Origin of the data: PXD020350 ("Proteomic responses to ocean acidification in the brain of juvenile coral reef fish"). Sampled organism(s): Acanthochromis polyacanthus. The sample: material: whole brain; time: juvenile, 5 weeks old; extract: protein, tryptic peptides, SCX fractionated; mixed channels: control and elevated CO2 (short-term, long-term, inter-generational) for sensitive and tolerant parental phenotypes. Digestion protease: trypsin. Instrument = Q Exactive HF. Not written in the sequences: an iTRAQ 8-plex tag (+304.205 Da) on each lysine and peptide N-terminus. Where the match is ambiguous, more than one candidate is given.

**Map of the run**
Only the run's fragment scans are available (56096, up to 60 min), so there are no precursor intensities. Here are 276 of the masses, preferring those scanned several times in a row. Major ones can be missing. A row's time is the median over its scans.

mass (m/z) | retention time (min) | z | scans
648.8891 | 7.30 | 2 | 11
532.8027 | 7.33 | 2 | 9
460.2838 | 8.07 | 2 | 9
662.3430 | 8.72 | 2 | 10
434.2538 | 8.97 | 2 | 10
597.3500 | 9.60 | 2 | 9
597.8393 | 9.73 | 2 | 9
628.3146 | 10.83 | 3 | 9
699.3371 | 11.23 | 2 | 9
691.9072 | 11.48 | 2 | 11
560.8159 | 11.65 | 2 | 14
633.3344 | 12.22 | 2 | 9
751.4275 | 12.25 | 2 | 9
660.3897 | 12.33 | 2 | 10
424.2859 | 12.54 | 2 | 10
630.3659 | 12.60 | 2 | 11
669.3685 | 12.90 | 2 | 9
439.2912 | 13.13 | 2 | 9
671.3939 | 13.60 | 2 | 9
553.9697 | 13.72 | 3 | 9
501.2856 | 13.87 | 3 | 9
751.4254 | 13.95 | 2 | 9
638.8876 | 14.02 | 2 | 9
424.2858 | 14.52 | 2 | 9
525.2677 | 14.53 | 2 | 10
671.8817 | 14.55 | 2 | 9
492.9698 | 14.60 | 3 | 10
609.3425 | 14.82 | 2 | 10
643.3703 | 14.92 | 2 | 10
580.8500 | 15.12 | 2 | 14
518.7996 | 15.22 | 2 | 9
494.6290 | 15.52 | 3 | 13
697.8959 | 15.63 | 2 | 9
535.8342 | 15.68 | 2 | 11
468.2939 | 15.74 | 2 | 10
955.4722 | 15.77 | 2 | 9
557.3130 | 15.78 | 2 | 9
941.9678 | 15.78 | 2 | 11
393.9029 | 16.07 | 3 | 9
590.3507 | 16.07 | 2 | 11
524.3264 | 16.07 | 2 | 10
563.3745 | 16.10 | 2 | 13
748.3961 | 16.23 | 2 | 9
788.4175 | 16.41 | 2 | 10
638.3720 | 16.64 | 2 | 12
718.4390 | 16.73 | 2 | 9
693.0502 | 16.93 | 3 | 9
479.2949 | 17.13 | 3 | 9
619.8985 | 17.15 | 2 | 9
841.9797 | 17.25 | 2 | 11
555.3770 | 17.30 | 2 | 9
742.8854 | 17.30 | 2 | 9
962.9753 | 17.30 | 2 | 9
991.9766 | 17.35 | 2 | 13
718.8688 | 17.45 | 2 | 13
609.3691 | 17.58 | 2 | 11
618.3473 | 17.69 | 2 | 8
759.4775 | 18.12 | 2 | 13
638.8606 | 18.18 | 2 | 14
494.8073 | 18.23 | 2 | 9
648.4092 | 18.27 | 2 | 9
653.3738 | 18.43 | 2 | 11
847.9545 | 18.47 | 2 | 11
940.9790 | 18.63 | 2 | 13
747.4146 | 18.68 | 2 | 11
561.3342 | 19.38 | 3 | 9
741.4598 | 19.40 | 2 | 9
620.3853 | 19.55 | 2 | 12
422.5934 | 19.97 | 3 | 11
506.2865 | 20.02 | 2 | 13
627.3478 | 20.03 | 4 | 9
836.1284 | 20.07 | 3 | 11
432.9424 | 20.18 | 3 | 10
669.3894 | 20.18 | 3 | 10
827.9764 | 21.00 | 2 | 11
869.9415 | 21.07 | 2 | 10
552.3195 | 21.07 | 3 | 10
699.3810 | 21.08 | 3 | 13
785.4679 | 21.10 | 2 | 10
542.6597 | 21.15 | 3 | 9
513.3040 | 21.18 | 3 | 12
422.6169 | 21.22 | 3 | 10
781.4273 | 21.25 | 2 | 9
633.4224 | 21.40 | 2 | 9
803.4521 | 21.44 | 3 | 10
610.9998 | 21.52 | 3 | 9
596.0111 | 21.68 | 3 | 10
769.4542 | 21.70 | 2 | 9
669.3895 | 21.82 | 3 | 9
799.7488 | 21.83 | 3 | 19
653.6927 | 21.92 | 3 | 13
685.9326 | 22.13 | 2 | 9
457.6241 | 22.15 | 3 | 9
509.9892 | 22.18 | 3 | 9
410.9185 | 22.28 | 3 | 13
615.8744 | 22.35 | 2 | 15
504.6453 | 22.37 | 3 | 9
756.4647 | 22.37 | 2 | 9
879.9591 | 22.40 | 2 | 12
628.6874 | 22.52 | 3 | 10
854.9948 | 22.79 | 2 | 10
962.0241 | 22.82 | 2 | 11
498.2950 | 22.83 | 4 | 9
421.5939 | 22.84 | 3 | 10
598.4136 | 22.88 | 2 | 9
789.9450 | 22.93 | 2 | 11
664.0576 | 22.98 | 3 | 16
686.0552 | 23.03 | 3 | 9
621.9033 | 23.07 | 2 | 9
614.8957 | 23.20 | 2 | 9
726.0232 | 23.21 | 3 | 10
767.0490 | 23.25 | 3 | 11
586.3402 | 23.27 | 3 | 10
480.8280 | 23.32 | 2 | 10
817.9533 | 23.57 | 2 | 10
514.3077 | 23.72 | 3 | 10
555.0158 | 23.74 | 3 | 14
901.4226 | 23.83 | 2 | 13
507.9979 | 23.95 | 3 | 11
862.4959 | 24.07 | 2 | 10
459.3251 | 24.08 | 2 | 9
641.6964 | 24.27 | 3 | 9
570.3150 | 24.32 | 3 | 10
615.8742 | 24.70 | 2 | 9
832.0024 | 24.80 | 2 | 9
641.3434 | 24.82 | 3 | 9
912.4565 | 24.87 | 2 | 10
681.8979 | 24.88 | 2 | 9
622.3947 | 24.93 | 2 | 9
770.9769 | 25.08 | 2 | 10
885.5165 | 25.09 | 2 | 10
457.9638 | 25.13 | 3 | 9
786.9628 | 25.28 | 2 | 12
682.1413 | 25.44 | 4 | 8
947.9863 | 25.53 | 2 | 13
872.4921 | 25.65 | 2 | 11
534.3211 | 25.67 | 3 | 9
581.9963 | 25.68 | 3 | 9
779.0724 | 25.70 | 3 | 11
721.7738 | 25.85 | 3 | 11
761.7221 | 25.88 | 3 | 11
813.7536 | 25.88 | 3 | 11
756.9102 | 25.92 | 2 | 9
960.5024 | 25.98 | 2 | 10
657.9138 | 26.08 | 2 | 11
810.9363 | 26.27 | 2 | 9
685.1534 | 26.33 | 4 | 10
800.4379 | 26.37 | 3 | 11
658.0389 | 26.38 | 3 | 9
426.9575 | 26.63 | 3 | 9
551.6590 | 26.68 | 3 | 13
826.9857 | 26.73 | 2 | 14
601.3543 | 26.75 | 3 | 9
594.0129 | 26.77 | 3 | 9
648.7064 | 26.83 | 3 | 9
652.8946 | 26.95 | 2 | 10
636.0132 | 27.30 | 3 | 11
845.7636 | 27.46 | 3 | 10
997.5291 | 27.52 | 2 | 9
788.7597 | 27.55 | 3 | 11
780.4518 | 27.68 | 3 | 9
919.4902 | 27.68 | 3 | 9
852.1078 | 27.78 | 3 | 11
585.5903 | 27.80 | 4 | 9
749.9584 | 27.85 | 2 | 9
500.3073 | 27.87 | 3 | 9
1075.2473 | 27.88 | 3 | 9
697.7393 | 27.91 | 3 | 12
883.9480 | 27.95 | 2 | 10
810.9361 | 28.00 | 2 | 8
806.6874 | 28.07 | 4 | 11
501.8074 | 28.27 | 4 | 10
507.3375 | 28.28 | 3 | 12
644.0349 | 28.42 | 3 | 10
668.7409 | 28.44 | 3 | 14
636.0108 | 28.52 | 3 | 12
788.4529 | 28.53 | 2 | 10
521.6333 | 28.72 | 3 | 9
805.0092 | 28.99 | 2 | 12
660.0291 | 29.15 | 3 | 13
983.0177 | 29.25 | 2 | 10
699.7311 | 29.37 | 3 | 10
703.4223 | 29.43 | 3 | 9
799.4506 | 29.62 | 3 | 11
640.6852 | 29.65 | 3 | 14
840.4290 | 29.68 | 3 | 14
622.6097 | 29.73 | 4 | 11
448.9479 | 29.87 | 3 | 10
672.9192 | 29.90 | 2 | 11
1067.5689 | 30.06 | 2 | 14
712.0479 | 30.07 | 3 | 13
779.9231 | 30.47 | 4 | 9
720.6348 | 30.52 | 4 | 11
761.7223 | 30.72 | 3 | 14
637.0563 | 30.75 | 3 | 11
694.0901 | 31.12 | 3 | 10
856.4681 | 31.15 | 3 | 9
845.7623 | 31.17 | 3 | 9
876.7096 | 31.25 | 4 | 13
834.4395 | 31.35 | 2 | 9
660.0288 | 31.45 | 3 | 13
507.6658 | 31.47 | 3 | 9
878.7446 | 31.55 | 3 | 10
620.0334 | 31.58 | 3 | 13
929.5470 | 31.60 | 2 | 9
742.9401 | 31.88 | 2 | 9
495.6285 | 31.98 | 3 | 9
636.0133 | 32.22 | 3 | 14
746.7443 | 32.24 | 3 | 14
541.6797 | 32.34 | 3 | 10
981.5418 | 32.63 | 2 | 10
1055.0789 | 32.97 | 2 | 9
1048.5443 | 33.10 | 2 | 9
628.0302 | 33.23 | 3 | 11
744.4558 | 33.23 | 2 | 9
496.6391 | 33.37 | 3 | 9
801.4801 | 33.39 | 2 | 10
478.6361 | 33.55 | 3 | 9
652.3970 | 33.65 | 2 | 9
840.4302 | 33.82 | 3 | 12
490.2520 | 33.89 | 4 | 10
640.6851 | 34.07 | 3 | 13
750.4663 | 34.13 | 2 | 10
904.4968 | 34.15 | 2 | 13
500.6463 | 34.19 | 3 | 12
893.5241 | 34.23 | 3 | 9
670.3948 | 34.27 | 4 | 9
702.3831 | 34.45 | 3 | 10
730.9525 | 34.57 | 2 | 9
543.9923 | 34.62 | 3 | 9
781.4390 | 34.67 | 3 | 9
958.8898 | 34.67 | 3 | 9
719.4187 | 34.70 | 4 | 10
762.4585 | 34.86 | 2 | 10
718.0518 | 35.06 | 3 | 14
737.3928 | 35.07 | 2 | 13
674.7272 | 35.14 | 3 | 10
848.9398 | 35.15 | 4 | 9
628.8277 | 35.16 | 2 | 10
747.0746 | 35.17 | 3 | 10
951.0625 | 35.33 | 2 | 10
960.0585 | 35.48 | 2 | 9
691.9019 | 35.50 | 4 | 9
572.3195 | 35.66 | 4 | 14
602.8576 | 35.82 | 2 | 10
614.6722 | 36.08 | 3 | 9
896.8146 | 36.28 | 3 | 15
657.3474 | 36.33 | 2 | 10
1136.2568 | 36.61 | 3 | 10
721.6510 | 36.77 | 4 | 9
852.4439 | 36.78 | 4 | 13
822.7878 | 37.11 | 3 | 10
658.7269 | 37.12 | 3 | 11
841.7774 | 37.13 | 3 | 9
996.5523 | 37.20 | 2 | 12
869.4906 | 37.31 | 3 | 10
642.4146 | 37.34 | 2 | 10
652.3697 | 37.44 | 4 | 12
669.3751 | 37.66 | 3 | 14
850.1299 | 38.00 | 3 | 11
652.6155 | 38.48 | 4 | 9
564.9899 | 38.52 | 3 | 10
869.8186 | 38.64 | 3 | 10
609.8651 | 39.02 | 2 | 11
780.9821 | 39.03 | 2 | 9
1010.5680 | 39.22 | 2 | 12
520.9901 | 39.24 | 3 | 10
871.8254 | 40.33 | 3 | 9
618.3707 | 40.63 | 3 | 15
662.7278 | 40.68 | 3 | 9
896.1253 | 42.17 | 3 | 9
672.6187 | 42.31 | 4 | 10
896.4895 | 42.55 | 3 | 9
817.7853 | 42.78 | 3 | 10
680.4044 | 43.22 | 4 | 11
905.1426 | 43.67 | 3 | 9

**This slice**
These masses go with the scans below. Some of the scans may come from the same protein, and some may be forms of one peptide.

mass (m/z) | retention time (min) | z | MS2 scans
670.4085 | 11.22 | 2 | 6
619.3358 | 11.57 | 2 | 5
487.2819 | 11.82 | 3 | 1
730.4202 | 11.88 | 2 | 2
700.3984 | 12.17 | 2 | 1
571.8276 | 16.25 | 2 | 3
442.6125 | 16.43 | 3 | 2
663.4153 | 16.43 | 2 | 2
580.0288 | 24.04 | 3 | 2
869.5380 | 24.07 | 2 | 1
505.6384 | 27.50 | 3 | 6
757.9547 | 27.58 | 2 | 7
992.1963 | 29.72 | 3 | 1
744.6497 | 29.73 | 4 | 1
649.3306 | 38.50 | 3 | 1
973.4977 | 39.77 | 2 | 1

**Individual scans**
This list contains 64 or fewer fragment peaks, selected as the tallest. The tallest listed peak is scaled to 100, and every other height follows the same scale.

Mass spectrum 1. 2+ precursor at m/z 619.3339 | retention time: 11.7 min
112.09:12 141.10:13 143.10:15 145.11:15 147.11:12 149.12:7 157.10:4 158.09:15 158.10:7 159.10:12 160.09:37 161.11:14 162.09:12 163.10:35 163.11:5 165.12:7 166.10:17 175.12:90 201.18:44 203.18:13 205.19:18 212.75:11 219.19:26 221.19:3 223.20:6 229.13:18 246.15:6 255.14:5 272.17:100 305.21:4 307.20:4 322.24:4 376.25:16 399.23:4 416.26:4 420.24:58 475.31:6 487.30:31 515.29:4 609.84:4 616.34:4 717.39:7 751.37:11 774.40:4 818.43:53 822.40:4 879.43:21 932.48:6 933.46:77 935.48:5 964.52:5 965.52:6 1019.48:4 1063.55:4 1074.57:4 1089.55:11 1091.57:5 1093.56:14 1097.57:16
Peaks accounted for: 175.12 = y1, 420.24 = b1, 818.43 = y8, 487.30 = y5, 879.43 = b6, 229.13 = y2-17, 158.09 = y1-17, 112.09 = R-17 immonium, 751.37 = b4, 717.39 = y7, 246.15 = y2, 822.40 = b5, 416.26 = y4, 1063.55 = b8, 305.21 = cleaved tag, 616.34 = y6, 399.23 = y4-17
Candidate sequences: {"DTTEAGLAR": "90%"}
Source protein: Trifunctional enzyme subunit alpha, mitochondrial (A0A3Q1FE50)

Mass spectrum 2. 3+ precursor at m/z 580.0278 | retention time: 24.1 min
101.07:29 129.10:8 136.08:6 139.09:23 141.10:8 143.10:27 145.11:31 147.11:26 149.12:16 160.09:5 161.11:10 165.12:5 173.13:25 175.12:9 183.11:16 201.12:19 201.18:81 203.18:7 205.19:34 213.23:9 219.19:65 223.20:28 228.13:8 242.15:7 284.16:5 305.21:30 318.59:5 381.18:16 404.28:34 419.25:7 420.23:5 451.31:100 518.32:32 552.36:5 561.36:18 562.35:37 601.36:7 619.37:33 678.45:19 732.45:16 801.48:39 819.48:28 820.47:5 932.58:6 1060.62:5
Peaks accounted for: 451.31 = y1, 801.48 = b5-18, 562.35 = y2-17, 404.28 = b1, 619.37 = b3, 518.32 = b2, 305.21 = cleaved tag, 101.07 = Q immonium, 819.48 = b5, 678.45 = y3, 561.36 = y2-18, 732.45 = b4, 601.36 = b3-18, 932.58 = b6, 1060.62 = b7
Candidate sequences: {"VNTLSLQVQK": "99%"}
Source protein: Trifunctional enzyme subunit alpha, mitochondrial (A0A3Q1FE50)

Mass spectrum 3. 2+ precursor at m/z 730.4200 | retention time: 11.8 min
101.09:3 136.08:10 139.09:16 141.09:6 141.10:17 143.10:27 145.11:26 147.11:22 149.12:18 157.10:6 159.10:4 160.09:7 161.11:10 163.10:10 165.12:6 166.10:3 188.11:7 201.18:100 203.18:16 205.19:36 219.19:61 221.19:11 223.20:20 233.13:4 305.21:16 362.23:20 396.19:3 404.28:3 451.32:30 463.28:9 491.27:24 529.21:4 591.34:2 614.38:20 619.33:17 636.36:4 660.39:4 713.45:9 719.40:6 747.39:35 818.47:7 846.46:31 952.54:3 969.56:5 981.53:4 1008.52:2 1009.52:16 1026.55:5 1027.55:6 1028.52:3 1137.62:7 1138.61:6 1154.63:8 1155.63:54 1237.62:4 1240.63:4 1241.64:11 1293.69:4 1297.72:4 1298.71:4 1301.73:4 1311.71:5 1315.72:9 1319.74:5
Peaks accounted for: 747.39 = b4, 846.46 = b5, 451.32 = y1, 491.27 = b2, 362.23 = b1, 614.38 = y2, 619.33 = b3, 305.21 = cleaved tag, 1009.52 = b6, 136.08 = Y immonium, 463.28 = a2, 713.45 = y3, 719.40 = a4, 969.56 = y5, 981.53 = a6, 952.54 = y5-17, 591.34 = a3
Candidate sequences: {"GEQQVYK": "99%"}
Source protein: Trifunctional enzyme subunit alpha, mitochondrial (A0A3Q1FE50)

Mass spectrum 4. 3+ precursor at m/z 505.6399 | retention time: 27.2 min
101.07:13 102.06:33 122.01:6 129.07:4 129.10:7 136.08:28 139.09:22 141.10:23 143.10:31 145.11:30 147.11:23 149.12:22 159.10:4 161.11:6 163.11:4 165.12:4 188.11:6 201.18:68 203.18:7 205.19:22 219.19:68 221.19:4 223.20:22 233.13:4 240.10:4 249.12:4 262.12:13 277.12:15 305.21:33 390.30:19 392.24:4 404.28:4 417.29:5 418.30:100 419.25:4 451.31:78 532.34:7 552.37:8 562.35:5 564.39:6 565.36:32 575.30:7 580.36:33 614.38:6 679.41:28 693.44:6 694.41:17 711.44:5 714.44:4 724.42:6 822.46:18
Peaks accounted for: 418.30 = b1, 451.31 = y1, 580.36 = y2, 102.06 = E immonium, 305.21 = cleaved tag, 565.36 = b2, 390.30 = a1, 822.46 = b4, 694.41 = b3, 101.07 = Q immonium, 693.44 = y3, 562.35 = y2-18
Candidate sequences: {"IFEQIEK": "99%"}
Source protein: Trifunctional enzyme subunit alpha, mitochondrial (A0A3Q1FE50)

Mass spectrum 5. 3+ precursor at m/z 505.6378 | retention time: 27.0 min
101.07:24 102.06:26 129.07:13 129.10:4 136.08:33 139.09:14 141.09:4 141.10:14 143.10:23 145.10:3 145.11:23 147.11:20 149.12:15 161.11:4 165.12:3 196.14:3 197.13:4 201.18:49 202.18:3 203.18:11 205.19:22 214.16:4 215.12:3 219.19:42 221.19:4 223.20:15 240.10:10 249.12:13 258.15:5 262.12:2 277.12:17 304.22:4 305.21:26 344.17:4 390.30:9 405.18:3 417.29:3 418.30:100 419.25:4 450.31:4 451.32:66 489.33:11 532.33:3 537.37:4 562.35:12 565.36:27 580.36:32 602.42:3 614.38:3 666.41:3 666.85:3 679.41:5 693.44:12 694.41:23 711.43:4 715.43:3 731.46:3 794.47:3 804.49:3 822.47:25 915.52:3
The same precursor as scan 4 and at about the same time. The peaks in common include scan 4's b1, b2, b3, b4, y1, y2 and y3.
Peaks accounted for: 418.30 = b1, 451.32 = y1, 580.36 = y2, 565.36 = b2, 305.21 = cleaved tag, 102.06 = E immonium, 822.47 = b4, 101.07 = Q immonium, 694.41 = b3, 693.44 = y3, 562.35 = y2-18, 390.30 = a1, 537.37 = a2, 794.47 = a4, 804.49 = y4-17, 666.41 = a3
Candidate sequences: {"IFEQIEK": "99%"}
Source protein: Trifunctional enzyme subunit alpha, mitochondrial (A0A3Q1FE50)

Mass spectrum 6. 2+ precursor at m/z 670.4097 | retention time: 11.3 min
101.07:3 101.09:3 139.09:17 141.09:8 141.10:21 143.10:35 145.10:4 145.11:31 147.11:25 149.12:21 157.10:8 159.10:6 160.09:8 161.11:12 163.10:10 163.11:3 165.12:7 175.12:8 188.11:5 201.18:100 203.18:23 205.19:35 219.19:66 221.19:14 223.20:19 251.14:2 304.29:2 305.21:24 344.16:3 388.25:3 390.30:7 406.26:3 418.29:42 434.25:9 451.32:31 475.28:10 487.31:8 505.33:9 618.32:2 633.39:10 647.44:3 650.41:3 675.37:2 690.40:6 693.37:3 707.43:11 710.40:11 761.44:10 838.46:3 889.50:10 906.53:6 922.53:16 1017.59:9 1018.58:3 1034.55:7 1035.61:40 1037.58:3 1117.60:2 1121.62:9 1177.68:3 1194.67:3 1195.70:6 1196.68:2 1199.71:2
Peaks accounted for: 418.29 = b1, 451.32 = y1, 305.21 = cleaved tag, 922.53 = y6, 707.43 = y4, 889.50 = b6, 761.44 = b5, 633.39 = b3, 505.33 = b2, 487.31 = b2-18, 390.30 = a1, 690.40 = b4, 101.07 = Q immonium, 650.41 = y3
Candidate sequences: {"LSQGAQK": "75%", "other": "25%"}
Source protein: Trifunctional enzyme subunit alpha, mitochondrial (A0A3Q1FE50), if the peptide is right

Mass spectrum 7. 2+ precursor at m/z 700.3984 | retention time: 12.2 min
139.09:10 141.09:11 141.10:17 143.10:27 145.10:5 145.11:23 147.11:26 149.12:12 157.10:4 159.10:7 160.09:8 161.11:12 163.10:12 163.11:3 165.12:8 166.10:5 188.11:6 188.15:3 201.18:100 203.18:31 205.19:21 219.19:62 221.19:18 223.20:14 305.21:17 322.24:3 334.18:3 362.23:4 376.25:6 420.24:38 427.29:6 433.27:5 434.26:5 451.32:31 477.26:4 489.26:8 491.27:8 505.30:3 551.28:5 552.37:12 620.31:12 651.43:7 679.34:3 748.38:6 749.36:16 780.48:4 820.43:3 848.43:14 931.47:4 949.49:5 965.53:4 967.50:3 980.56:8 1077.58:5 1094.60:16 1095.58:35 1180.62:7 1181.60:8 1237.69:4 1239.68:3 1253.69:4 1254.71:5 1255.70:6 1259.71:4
Peaks accounted for: 420.24 = b1, 451.32 = y1, 305.21 = cleaved tag, 749.36 = b4, 848.43 = b5, 620.31 = b3, 552.37 = y2, 491.27 = b2, 980.56 = y6, 651.43 = y3, 949.49 = b6, 931.47 = b6-18, 780.48 = y4, 820.43 = a5
Candidate sequences: {"DAEEVTK": "99%"}
Source protein: Trifunctional enzyme subunit alpha, mitochondrial (A0A3Q1FE50)

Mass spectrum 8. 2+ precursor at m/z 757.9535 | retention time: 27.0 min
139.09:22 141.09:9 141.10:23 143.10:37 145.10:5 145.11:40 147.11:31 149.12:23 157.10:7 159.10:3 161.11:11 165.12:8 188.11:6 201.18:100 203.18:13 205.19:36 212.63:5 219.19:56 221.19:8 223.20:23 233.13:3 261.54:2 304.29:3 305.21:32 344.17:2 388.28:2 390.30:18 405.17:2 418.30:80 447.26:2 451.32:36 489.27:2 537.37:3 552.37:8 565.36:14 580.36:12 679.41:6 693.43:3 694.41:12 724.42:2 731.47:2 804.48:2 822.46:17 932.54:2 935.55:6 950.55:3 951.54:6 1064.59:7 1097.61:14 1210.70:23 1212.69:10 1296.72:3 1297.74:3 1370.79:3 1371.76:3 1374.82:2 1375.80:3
Same neutral mass as scan 5, at another charge and at about the same time. Recurring here: scan 5's b1, b2, b3, b4, y1, y2 and y3.
Peaks accounted for: 418.30 = b1, 451.32 = y1, 305.21 = cleaved tag, 390.30 = a1, 822.46 = b4, 565.36 = b2, 1097.61 = y6, 694.41 = b3, 580.36 = y2, 1064.59 = b6, 935.55 = b5, 537.37 = a2, 693.43 = y3, 950.55 = y5, 804.48 = y4-17, 932.54 = y5-18, 405.17 = int(FEQ)
Candidate sequences: {"IFEQIEK": "99%"}
Source protein: Trifunctional enzyme subunit alpha, mitochondrial (A0A3Q1FE50)

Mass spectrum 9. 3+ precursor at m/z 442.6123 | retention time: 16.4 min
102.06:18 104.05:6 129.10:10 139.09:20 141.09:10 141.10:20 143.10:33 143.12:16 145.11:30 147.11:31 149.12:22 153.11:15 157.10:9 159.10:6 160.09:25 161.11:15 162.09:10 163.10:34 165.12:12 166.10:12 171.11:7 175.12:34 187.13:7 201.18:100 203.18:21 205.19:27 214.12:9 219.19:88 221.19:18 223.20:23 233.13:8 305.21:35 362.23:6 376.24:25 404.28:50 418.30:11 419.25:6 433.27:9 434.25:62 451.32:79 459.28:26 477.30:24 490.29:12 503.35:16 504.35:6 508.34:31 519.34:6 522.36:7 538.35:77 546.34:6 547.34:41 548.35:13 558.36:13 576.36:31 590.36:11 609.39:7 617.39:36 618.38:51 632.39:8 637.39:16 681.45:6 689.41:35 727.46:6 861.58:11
Peaks accounted for: 451.32 = y1, 538.35 = y2, 434.25 = b1, 618.38 = b3, 547.34 = b2, 689.41 = b4, 305.21 = cleaved tag, 102.06 = E immonium, 519.34 = a2
Candidate sequences: {"EIAAVSK": "99%"}
Source protein: Trifunctional enzyme subunit alpha, mitochondrial (A0A3Q1FE50)

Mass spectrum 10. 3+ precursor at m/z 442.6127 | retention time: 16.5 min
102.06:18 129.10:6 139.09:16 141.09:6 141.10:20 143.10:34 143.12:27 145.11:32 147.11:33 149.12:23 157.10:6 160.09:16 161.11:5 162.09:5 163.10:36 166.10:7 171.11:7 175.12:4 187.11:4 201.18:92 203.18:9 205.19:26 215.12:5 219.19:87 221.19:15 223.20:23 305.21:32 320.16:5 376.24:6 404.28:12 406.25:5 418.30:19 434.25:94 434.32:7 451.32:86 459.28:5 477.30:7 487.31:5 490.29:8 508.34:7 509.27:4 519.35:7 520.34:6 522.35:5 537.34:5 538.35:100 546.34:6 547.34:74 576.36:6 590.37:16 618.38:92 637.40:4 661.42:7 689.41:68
The same precursor as scan 9 and at about the same time. Shared peaks include that scan's b1, b2, b3, b4, y1 and y2.
Peaks accounted for: 538.35 = y2, 434.25 = b1, 618.38 = b3, 451.32 = y1, 547.34 = b2, 689.41 = b4, 305.21 = cleaved tag, 143.12 = int(AV-28), 102.06 = E immonium, 171.11 = int(AV), 519.35 = a2, 661.42 = a4, 520.34 = y2-18, 187.11 = int(VS)
Candidate sequences: {"EIAAVSK": "99%"}
Source protein: Trifunctional enzyme subunit alpha, mitochondrial (A0A3Q1FE50)

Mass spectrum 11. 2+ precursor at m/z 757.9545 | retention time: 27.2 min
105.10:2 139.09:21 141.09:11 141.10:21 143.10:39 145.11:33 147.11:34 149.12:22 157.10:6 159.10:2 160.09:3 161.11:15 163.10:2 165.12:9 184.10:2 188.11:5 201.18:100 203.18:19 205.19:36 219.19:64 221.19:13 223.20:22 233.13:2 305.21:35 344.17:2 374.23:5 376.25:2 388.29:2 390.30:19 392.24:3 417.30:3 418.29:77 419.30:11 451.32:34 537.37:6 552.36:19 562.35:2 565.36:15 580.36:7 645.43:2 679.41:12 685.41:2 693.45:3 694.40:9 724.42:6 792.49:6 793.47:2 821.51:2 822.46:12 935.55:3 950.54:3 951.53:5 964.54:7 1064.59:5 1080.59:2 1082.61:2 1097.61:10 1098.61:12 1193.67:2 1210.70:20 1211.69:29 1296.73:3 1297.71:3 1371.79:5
The same precursor as scan 8 and at about the same time. Shared peaks include that scan's b4, b5, b6, y1, y2, y3, y5 and y6.
Peaks accounted for: 418.29 = b1, 305.21 = cleaved tag, 451.32 = y1, 390.30 = a1, 565.36 = b2, 1098.61 = y6 M+1, 822.46 = b4, 1097.61 = y6, 694.40 = b3, 580.36 = y2, 537.37 = a2, 1064.59 = b6, 950.54 = y5, 935.55 = b5, 693.45 = y3, 821.51 = y4, 562.35 = y2-18, 1080.59 = y6-17
Candidate sequences: {"IFEQIEK": "99%"}
Source protein: Trifunctional enzyme subunit alpha, mitochondrial (A0A3Q1FE50)
Looks chimeric with: IFNLGDTK (2+, m/z 758.46): 552.36 = y2, 679.41 = b3, 792.49 = b4, 951.53 = y6, 964.54 = b6

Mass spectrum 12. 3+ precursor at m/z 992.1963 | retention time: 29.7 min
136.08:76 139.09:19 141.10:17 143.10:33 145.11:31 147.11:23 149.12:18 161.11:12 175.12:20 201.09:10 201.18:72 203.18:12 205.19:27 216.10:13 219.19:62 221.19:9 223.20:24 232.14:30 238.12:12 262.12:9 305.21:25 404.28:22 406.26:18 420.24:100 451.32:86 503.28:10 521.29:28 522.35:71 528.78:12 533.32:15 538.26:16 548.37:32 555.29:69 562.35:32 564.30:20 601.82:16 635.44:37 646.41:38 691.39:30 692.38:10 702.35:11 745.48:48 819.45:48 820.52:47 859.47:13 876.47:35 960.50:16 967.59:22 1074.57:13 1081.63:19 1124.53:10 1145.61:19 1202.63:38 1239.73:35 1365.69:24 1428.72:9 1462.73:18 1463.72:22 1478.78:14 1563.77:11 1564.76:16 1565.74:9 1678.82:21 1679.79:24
Peaks accounted for: 451.32 = y1, 136.08 = Y immonium, 522.35 = y2, 819.45 = b5, 820.52 = y5, 1202.63 = b10, 635.44 = y3, 876.47 = b6, 562.35 = b3, 691.39 = b4, 305.21 = cleaved tag, 1365.69 = b11, 967.59 = y6, 1145.61 = b9, 1081.63 = y7, 406.26 = b1, 1478.78 = b12, 1074.57 = b8
Candidate sequences: {"TGVEQGPTAGYLAESQNFGQLAK": "99%"}
Source protein: Trifunctional enzyme subunit alpha, mitochondrial (A0A3Q1FE50)
Looks chimeric with: DTPLQMQYFPPEGR (2+, m/z 992.00): 175.12 = y1, 232.14 = y2, 521.29 = b2, 555.29 = y5, 702.35 = y6, 1428.72 = b9, 1563.77 = y13

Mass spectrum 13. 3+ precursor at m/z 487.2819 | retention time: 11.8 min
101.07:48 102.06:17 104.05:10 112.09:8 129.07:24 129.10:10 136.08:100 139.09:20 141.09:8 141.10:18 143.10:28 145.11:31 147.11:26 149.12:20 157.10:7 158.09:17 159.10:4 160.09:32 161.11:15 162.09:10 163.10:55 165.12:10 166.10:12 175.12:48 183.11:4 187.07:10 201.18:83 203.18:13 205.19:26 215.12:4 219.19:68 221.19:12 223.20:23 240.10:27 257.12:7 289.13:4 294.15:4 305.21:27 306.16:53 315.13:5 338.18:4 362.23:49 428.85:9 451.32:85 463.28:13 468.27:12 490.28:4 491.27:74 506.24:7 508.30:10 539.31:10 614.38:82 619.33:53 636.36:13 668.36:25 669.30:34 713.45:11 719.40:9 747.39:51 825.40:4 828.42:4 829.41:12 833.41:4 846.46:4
Same neutral mass as scan 3, at another charge and at about the same time. The peaks in common include that scan's b1, b2, b3, b4, b5, y1, y2 and y3.
Peaks accounted for: 136.08 = Y immonium, 451.32 = y1, 614.38 = y2, 491.27 = b2, 619.33 = b3, 747.39 = b4, 362.23 = b1, 101.07 = Q immonium, 305.21 = cleaved tag, 102.06 = E immonium, 463.28 = a2, 713.45 = y3, 719.40 = a4, 846.46 = b5
Candidate sequences: {"GEQQVYK": "99%"}
Source protein: Trifunctional enzyme subunit alpha, mitochondrial (A0A3Q1FE50)

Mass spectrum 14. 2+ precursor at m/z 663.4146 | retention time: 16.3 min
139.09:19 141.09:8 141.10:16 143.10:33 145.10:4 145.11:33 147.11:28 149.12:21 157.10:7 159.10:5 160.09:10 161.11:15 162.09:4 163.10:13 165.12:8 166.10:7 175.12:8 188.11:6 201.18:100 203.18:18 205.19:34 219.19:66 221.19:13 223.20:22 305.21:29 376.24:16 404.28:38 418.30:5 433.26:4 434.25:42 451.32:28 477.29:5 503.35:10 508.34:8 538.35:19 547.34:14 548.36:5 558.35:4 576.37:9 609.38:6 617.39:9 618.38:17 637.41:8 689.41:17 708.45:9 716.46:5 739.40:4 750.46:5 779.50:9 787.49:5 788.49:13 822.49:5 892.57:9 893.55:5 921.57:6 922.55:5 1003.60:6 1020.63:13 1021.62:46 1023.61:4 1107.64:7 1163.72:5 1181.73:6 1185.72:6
Same neutral mass as scan 9, in a different charge state and at about the same time. Shared peaks include that scan's b1, b2, b3, b4, y1 and y2.
Peaks accounted for: 434.25 = b1, 305.21 = cleaved tag, 451.32 = y1, 538.35 = y2, 689.41 = b4, 618.38 = b3, 547.34 = b2, 788.49 = b5, 892.57 = y6, 779.50 = y5, 708.45 = y4, 637.41 = y3
Candidate sequences: {"EIAAVSK": "99%"}
Source protein: Trifunctional enzyme subunit alpha, mitochondrial (A0A3Q1FE50)

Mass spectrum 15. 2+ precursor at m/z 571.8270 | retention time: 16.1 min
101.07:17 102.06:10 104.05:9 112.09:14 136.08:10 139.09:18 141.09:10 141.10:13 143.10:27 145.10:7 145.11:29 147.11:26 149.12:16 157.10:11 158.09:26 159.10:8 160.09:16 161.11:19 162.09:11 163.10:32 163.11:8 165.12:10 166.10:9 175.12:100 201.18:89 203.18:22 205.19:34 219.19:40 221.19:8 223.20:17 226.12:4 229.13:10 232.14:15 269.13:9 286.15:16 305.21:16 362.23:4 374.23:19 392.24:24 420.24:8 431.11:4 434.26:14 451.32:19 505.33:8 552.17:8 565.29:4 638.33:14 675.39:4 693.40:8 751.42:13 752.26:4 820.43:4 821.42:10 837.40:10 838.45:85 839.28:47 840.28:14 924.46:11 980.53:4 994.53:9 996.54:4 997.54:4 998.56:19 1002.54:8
Peaks accounted for: 175.12 = y1, 158.09 = y1-17, 392.24 = b1, 101.07 = Q immonium, 286.15 = y2-17, 638.33 = y5, 112.09 = R-17 immonium, 751.42 = y6, 505.33 = b2, 693.40 = b4, 675.39 = b4-18
Candidate sequences: {"SITSFQR": "90%"}
Source protein: Trifunctional enzyme subunit alpha, mitochondrial (A0A3Q1FE50)

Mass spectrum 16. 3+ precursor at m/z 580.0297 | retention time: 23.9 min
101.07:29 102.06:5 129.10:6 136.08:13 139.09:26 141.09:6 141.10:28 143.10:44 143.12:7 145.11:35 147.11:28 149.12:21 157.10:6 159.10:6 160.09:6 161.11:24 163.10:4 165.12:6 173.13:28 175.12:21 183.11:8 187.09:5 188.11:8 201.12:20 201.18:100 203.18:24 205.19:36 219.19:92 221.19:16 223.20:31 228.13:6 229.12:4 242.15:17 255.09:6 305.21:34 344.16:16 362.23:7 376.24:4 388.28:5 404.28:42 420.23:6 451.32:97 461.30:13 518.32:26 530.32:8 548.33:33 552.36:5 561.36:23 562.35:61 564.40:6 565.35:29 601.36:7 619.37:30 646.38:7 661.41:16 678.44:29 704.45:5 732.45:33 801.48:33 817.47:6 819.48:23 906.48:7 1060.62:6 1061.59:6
The same precursor as scan 2 and at about the same time. Shared peaks include scan 2's b1, b2, b3, b4, b5, b7, y1 and y3.
Peaks accounted for: 451.32 = y1, 562.35 = y2-17, 404.28 = b1, 305.21 = cleaved tag, 732.45 = b4, 801.48 = b5-18, 619.37 = b3, 678.44 = y3, 101.07 = Q immonium, 518.32 = b2, 561.36 = y2-18, 819.48 = b5, 661.41 = y3-17, 601.36 = b3-18, 1060.62 = b7, 704.45 = a4
Candidate sequences: {"VNTLSLQVQK": "99%"}
Source protein: Trifunctional enzyme subunit alpha, mitochondrial (A0A3Q1FE50)

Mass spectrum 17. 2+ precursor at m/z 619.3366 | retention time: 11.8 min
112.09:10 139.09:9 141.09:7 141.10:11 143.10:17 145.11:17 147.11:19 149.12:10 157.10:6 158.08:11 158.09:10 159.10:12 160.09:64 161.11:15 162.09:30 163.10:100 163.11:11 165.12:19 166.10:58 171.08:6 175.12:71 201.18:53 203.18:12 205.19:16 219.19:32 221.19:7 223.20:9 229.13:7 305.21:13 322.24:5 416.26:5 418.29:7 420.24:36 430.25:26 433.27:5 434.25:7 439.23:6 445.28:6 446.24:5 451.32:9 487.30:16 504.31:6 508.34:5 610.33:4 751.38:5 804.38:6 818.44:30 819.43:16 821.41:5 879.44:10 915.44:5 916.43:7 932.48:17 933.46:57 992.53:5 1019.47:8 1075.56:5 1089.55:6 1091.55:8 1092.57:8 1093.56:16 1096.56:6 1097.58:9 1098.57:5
The same precursor as scan 1 and at about the same time. Recurring here: that scan's b1, b4, b6, y1, y4, y5 and y8.
Peaks accounted for: 175.12 = y1, 420.24 = b1, 818.44 = y8, 487.30 = y5, 305.21 = cleaved tag, 158.09 = y1-17, 112.09 = R-17 immonium, 879.44 = b6, 229.13 = y2-17, 751.38 = b4, 416.26 = y4, 992.53 = b7, 610.33 = precursor-18^2
Candidate sequences: {"DTTEAGLAR": "99%"}
Source protein: Trifunctional enzyme subunit alpha, mitochondrial (A0A3Q1FE50)

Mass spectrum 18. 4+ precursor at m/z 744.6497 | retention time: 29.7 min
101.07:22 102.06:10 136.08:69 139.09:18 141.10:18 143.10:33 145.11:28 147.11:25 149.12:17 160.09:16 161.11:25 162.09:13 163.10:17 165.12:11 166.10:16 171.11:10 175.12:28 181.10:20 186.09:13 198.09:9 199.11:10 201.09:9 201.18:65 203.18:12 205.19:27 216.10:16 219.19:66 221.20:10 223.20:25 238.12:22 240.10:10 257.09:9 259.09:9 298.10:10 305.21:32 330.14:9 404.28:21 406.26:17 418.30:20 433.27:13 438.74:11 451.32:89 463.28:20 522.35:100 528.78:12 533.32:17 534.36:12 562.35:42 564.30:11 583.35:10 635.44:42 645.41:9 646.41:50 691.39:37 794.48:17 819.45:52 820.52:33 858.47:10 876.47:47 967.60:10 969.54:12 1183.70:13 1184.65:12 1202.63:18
Peaks accounted for: 522.35 = y2, 451.32 = y1, 136.08 = Y immonium, 819.45 = b5, 876.47 = b6, 562.35 = b3, 635.44 = y3, 691.39 = b4, 820.52 = y5, 305.21 = cleaved tag, 101.07 = Q immonium, 463.28 = b2, 1202.63 = b10, 406.26 = b1, 534.36 = a3, 858.47 = b6-18, 967.60 = y6, 102.06 = E immonium, 330.14 = int(SQN)
Candidate sequences: {"TGVEQGPTAGYLAESQNFGQLAK with an M+1 precursor": "95%"}
Source protein: Trifunctional enzyme subunit alpha, mitochondrial (A0A3Q1FE50)

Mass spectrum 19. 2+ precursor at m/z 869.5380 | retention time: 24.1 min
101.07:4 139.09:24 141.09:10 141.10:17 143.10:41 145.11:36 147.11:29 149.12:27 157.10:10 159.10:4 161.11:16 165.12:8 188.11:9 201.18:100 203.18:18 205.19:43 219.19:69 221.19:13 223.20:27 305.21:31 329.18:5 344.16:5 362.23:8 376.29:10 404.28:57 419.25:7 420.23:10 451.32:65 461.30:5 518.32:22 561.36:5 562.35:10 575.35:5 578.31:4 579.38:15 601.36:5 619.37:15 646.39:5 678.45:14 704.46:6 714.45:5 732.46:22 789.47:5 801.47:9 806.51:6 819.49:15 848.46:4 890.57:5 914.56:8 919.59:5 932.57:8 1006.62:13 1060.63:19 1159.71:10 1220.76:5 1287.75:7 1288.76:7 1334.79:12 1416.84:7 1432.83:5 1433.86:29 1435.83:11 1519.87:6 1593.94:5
The same neutral mass as scan 2, in a different charge state and at about the same time. The peaks in common include that scan's b2, b3, b4, b5, b6, b7, y1 and y3.
Peaks accounted for: 451.32 = y1, 404.28 = b1, 305.21 = cleaved tag, 518.32 = b2, 732.46 = b4, 1060.63 = b7, 819.49 = b5, 619.37 = b3, 579.38 = y2, 678.45 = y3, 1006.62 = y6, 1334.79 = y9, 1159.71 = b8, 376.29 = a1, 562.35 = y2-17, 801.47 = b5-18, 914.56 = b6-18, 932.57 = b6, 1288.76 = b9 M+1, 1287.75 = b9, 806.51 = y4, 704.46 = a4, 714.45 = b4-18, 1220.76 = y8, 601.36 = b3-18, 789.47 = y4-17, 919.59 = y5, 329.18 = int(NTL), 101.07 = Q immonium
Candidate sequences: {"VNTLSLQVQK": "99%"}
Source protein: Trifunctional enzyme subunit alpha, mitochondrial (A0A3Q1FE50)

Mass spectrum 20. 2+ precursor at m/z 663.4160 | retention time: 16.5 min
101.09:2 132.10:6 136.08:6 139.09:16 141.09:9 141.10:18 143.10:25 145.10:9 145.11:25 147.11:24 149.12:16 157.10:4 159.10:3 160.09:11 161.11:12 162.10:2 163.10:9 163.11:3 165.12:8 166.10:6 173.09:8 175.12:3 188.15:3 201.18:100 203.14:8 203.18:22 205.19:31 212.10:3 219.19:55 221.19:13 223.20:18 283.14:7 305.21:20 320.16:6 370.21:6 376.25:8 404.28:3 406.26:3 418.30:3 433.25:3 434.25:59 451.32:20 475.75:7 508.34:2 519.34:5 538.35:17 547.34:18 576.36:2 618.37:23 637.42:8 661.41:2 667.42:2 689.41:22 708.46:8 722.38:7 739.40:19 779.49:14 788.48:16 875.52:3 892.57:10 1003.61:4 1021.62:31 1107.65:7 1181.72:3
The same neutral mass as scan 10, at another charge and at about the same time. Shared peaks include scan 10's b1, b2, b3, b4, y1 and y2.
Peaks accounted for: 434.25 = b1, 618.37 = b3, 689.41 = b4, 451.32 = y1, 305.21 = cleaved tag, 547.34 = b2, 538.35 = y2, 788.48 = b5, 779.49 = y5, 892.57 = y6, 708.46 = y4, 637.42 = y3, 519.34 = a2, 406.26 = a1, 875.52 = b6
Candidate sequences: {"EIAAVSK": "99%"}
Source protein: Trifunctional enzyme subunit alpha, mitochondrial (A0A3Q1FE50)

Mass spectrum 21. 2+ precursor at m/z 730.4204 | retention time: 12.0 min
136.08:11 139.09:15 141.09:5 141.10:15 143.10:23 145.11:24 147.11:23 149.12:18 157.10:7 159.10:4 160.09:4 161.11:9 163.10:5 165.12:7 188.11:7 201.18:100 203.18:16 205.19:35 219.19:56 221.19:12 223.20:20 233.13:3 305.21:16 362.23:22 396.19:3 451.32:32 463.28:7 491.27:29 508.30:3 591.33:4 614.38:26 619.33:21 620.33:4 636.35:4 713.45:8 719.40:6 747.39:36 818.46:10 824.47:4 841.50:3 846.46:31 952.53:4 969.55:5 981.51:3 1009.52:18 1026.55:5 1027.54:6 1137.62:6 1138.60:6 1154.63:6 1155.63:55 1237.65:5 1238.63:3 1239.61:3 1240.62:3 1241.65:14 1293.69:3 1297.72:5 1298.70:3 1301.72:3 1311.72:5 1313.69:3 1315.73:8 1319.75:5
Same precursor as scan 3 and at about the same time. Recurring here: that scan's b2, b3, b4, b5, b6, y1, y2 and y3.
Peaks accounted for: 747.39 = b4, 451.32 = y1, 846.46 = b5, 491.27 = b2, 614.38 = y2, 362.23 = b1, 619.33 = b3, 1009.52 = b6, 305.21 = cleaved tag, 136.08 = Y immonium, 818.46 = a5, 713.45 = y3, 463.28 = a2, 719.40 = a4, 591.33 = a3, 824.47 = y4-17, 952.53 = y5-17, 841.50 = y4
Candidate sequences: {"GEQQVYK": "99%"}
Source protein: Trifunctional enzyme subunit alpha, mitochondrial (A0A3Q1FE50)

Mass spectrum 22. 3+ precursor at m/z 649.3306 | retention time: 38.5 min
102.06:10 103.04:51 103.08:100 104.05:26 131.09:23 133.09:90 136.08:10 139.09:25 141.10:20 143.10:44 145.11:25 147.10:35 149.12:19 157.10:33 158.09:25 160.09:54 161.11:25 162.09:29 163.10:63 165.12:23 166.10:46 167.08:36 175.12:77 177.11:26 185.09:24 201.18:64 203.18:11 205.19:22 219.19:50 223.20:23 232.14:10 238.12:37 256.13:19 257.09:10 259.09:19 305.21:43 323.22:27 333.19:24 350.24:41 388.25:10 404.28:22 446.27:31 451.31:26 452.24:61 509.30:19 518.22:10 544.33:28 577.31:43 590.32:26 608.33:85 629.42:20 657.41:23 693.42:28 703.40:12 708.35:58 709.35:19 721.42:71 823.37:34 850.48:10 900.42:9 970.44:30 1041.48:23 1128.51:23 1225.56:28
Peaks accounted for: 608.33 = b3, 175.12 = y1, 721.42 = b4, 452.24 = b1, 708.35 = y6, 577.31 = y5, 305.21 = cleaved tag, 238.12 = int(PSA-18), 823.37 = y7, 446.27 = y4, 970.44 = y8, 1225.56 = y11, 693.42 = a4, 104.05 = M immonium, 590.32 = b3-18, 158.09 = y1-17, 333.19 = y3, 1128.51 = y10, 1041.48 = y9, 256.13 = int(PSA), 703.40 = b4-18, 232.14 = y2, 518.22 = int(PSAFD)
Candidate sequences: {"M(ox)VGLPSAFDMMLTGR": "99%"}
Source protein: Trifunctional enzyme subunit alpha, mitochondrial (A0A3Q1FE50)

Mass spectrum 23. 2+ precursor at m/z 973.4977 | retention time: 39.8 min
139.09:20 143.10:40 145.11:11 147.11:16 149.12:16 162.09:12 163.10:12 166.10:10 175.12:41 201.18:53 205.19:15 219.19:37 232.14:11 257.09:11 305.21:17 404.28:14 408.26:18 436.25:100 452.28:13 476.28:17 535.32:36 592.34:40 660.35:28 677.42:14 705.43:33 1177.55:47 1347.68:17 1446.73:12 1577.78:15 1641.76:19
Peaks accounted for: 436.25 = b1, 175.12 = y1, 592.34 = b3, 535.32 = b2, 705.43 = b4, 660.35 = y6-64, 408.26 = a1, 305.21 = cleaved tag, 1446.73 = y14-64, 232.14 = y2
Candidate sequences: {"MVGLPSAFDM(ox)MLTGR": "45%", "MVGLPSAFDMM(ox)LTGR": "45%"}
Localization is not certain.
Source protein: Trifunctional enzyme subunit alpha, mitochondrial (A0A3Q1FE50)

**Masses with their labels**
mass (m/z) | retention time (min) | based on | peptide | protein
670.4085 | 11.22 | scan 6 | LSQGAQK (uncertain) | Trifunctional enzyme subunit alpha, mitochondrial (A0A3Q1FE50), if the peptide is right
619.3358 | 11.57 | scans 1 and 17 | DTTEAGLAR | Trifunctional enzyme subunit alpha, mitochondrial (A0A3Q1FE50)
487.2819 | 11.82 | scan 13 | GEQQVYK | Trifunctional enzyme subunit alpha, mitochondrial (A0A3Q1FE50)
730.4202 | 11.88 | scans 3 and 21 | GEQQVYK | Trifunctional enzyme subunit alpha, mitochondrial (A0A3Q1FE50)
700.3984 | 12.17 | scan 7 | DAEEVTK | Trifunctional enzyme subunit alpha, mitochondrial (A0A3Q1FE50)
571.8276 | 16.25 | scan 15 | SITSFQR | Trifunctional enzyme subunit alpha, mitochondrial (A0A3Q1FE50)
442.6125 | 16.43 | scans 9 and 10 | EIAAVSK | Trifunctional enzyme subunit alpha, mitochondrial (A0A3Q1FE50)
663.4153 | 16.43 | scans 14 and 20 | EIAAVSK | Trifunctional enzyme subunit alpha, mitochondrial (A0A3Q1FE50)
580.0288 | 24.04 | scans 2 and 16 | VNTLSLQVQK | Trifunctional enzyme subunit alpha, mitochondrial (A0A3Q1FE50)
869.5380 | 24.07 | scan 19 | VNTLSLQVQK | Trifunctional enzyme subunit alpha, mitochondrial (A0A3Q1FE50)
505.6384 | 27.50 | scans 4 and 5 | IFEQIEK | Trifunctional enzyme subunit alpha, mitochondrial (A0A3Q1FE50)
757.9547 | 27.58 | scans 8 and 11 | IFEQIEK | Trifunctional enzyme subunit alpha, mitochondrial (A0A3Q1FE50)
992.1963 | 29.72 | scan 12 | TGVEQGPTAGYLAESQNFGQLAK | Trifunctional enzyme subunit alpha, mitochondrial (A0A3Q1FE50)
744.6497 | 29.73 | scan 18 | TGVEQGPTAGYLAESQNFGQLAK with an M+1 precursor | Trifunctional enzyme subunit alpha, mitochondrial (A0A3Q1FE50)
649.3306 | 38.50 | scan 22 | M(ox)VGLPSAFDMMLTGR | Trifunctional enzyme subunit alpha, mitochondrial (A0A3Q1FE50)
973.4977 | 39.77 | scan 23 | MVGLPSAFDM(ox)MLTGR (site uncertain) | Trifunctional enzyme subunit alpha, mitochondrial (A0A3Q1FE50)

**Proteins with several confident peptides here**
- Scans 1, 2, 3, 4, 5, 7, 8, 9, 10, 11, 12, 13, 14, 15, 16, 17, 18, 19, 20, 21, 22 and 23: 9 peptides of Trifunctional enzyme subunit alpha, mitochondrial (A0A3Q1FE50). These scans cover residues 61-70, 112-118, 126-132, 191-205, 310-332, 391-406, 416-422 and 483-489 of its 763 residues. Scan 6 may belong here too.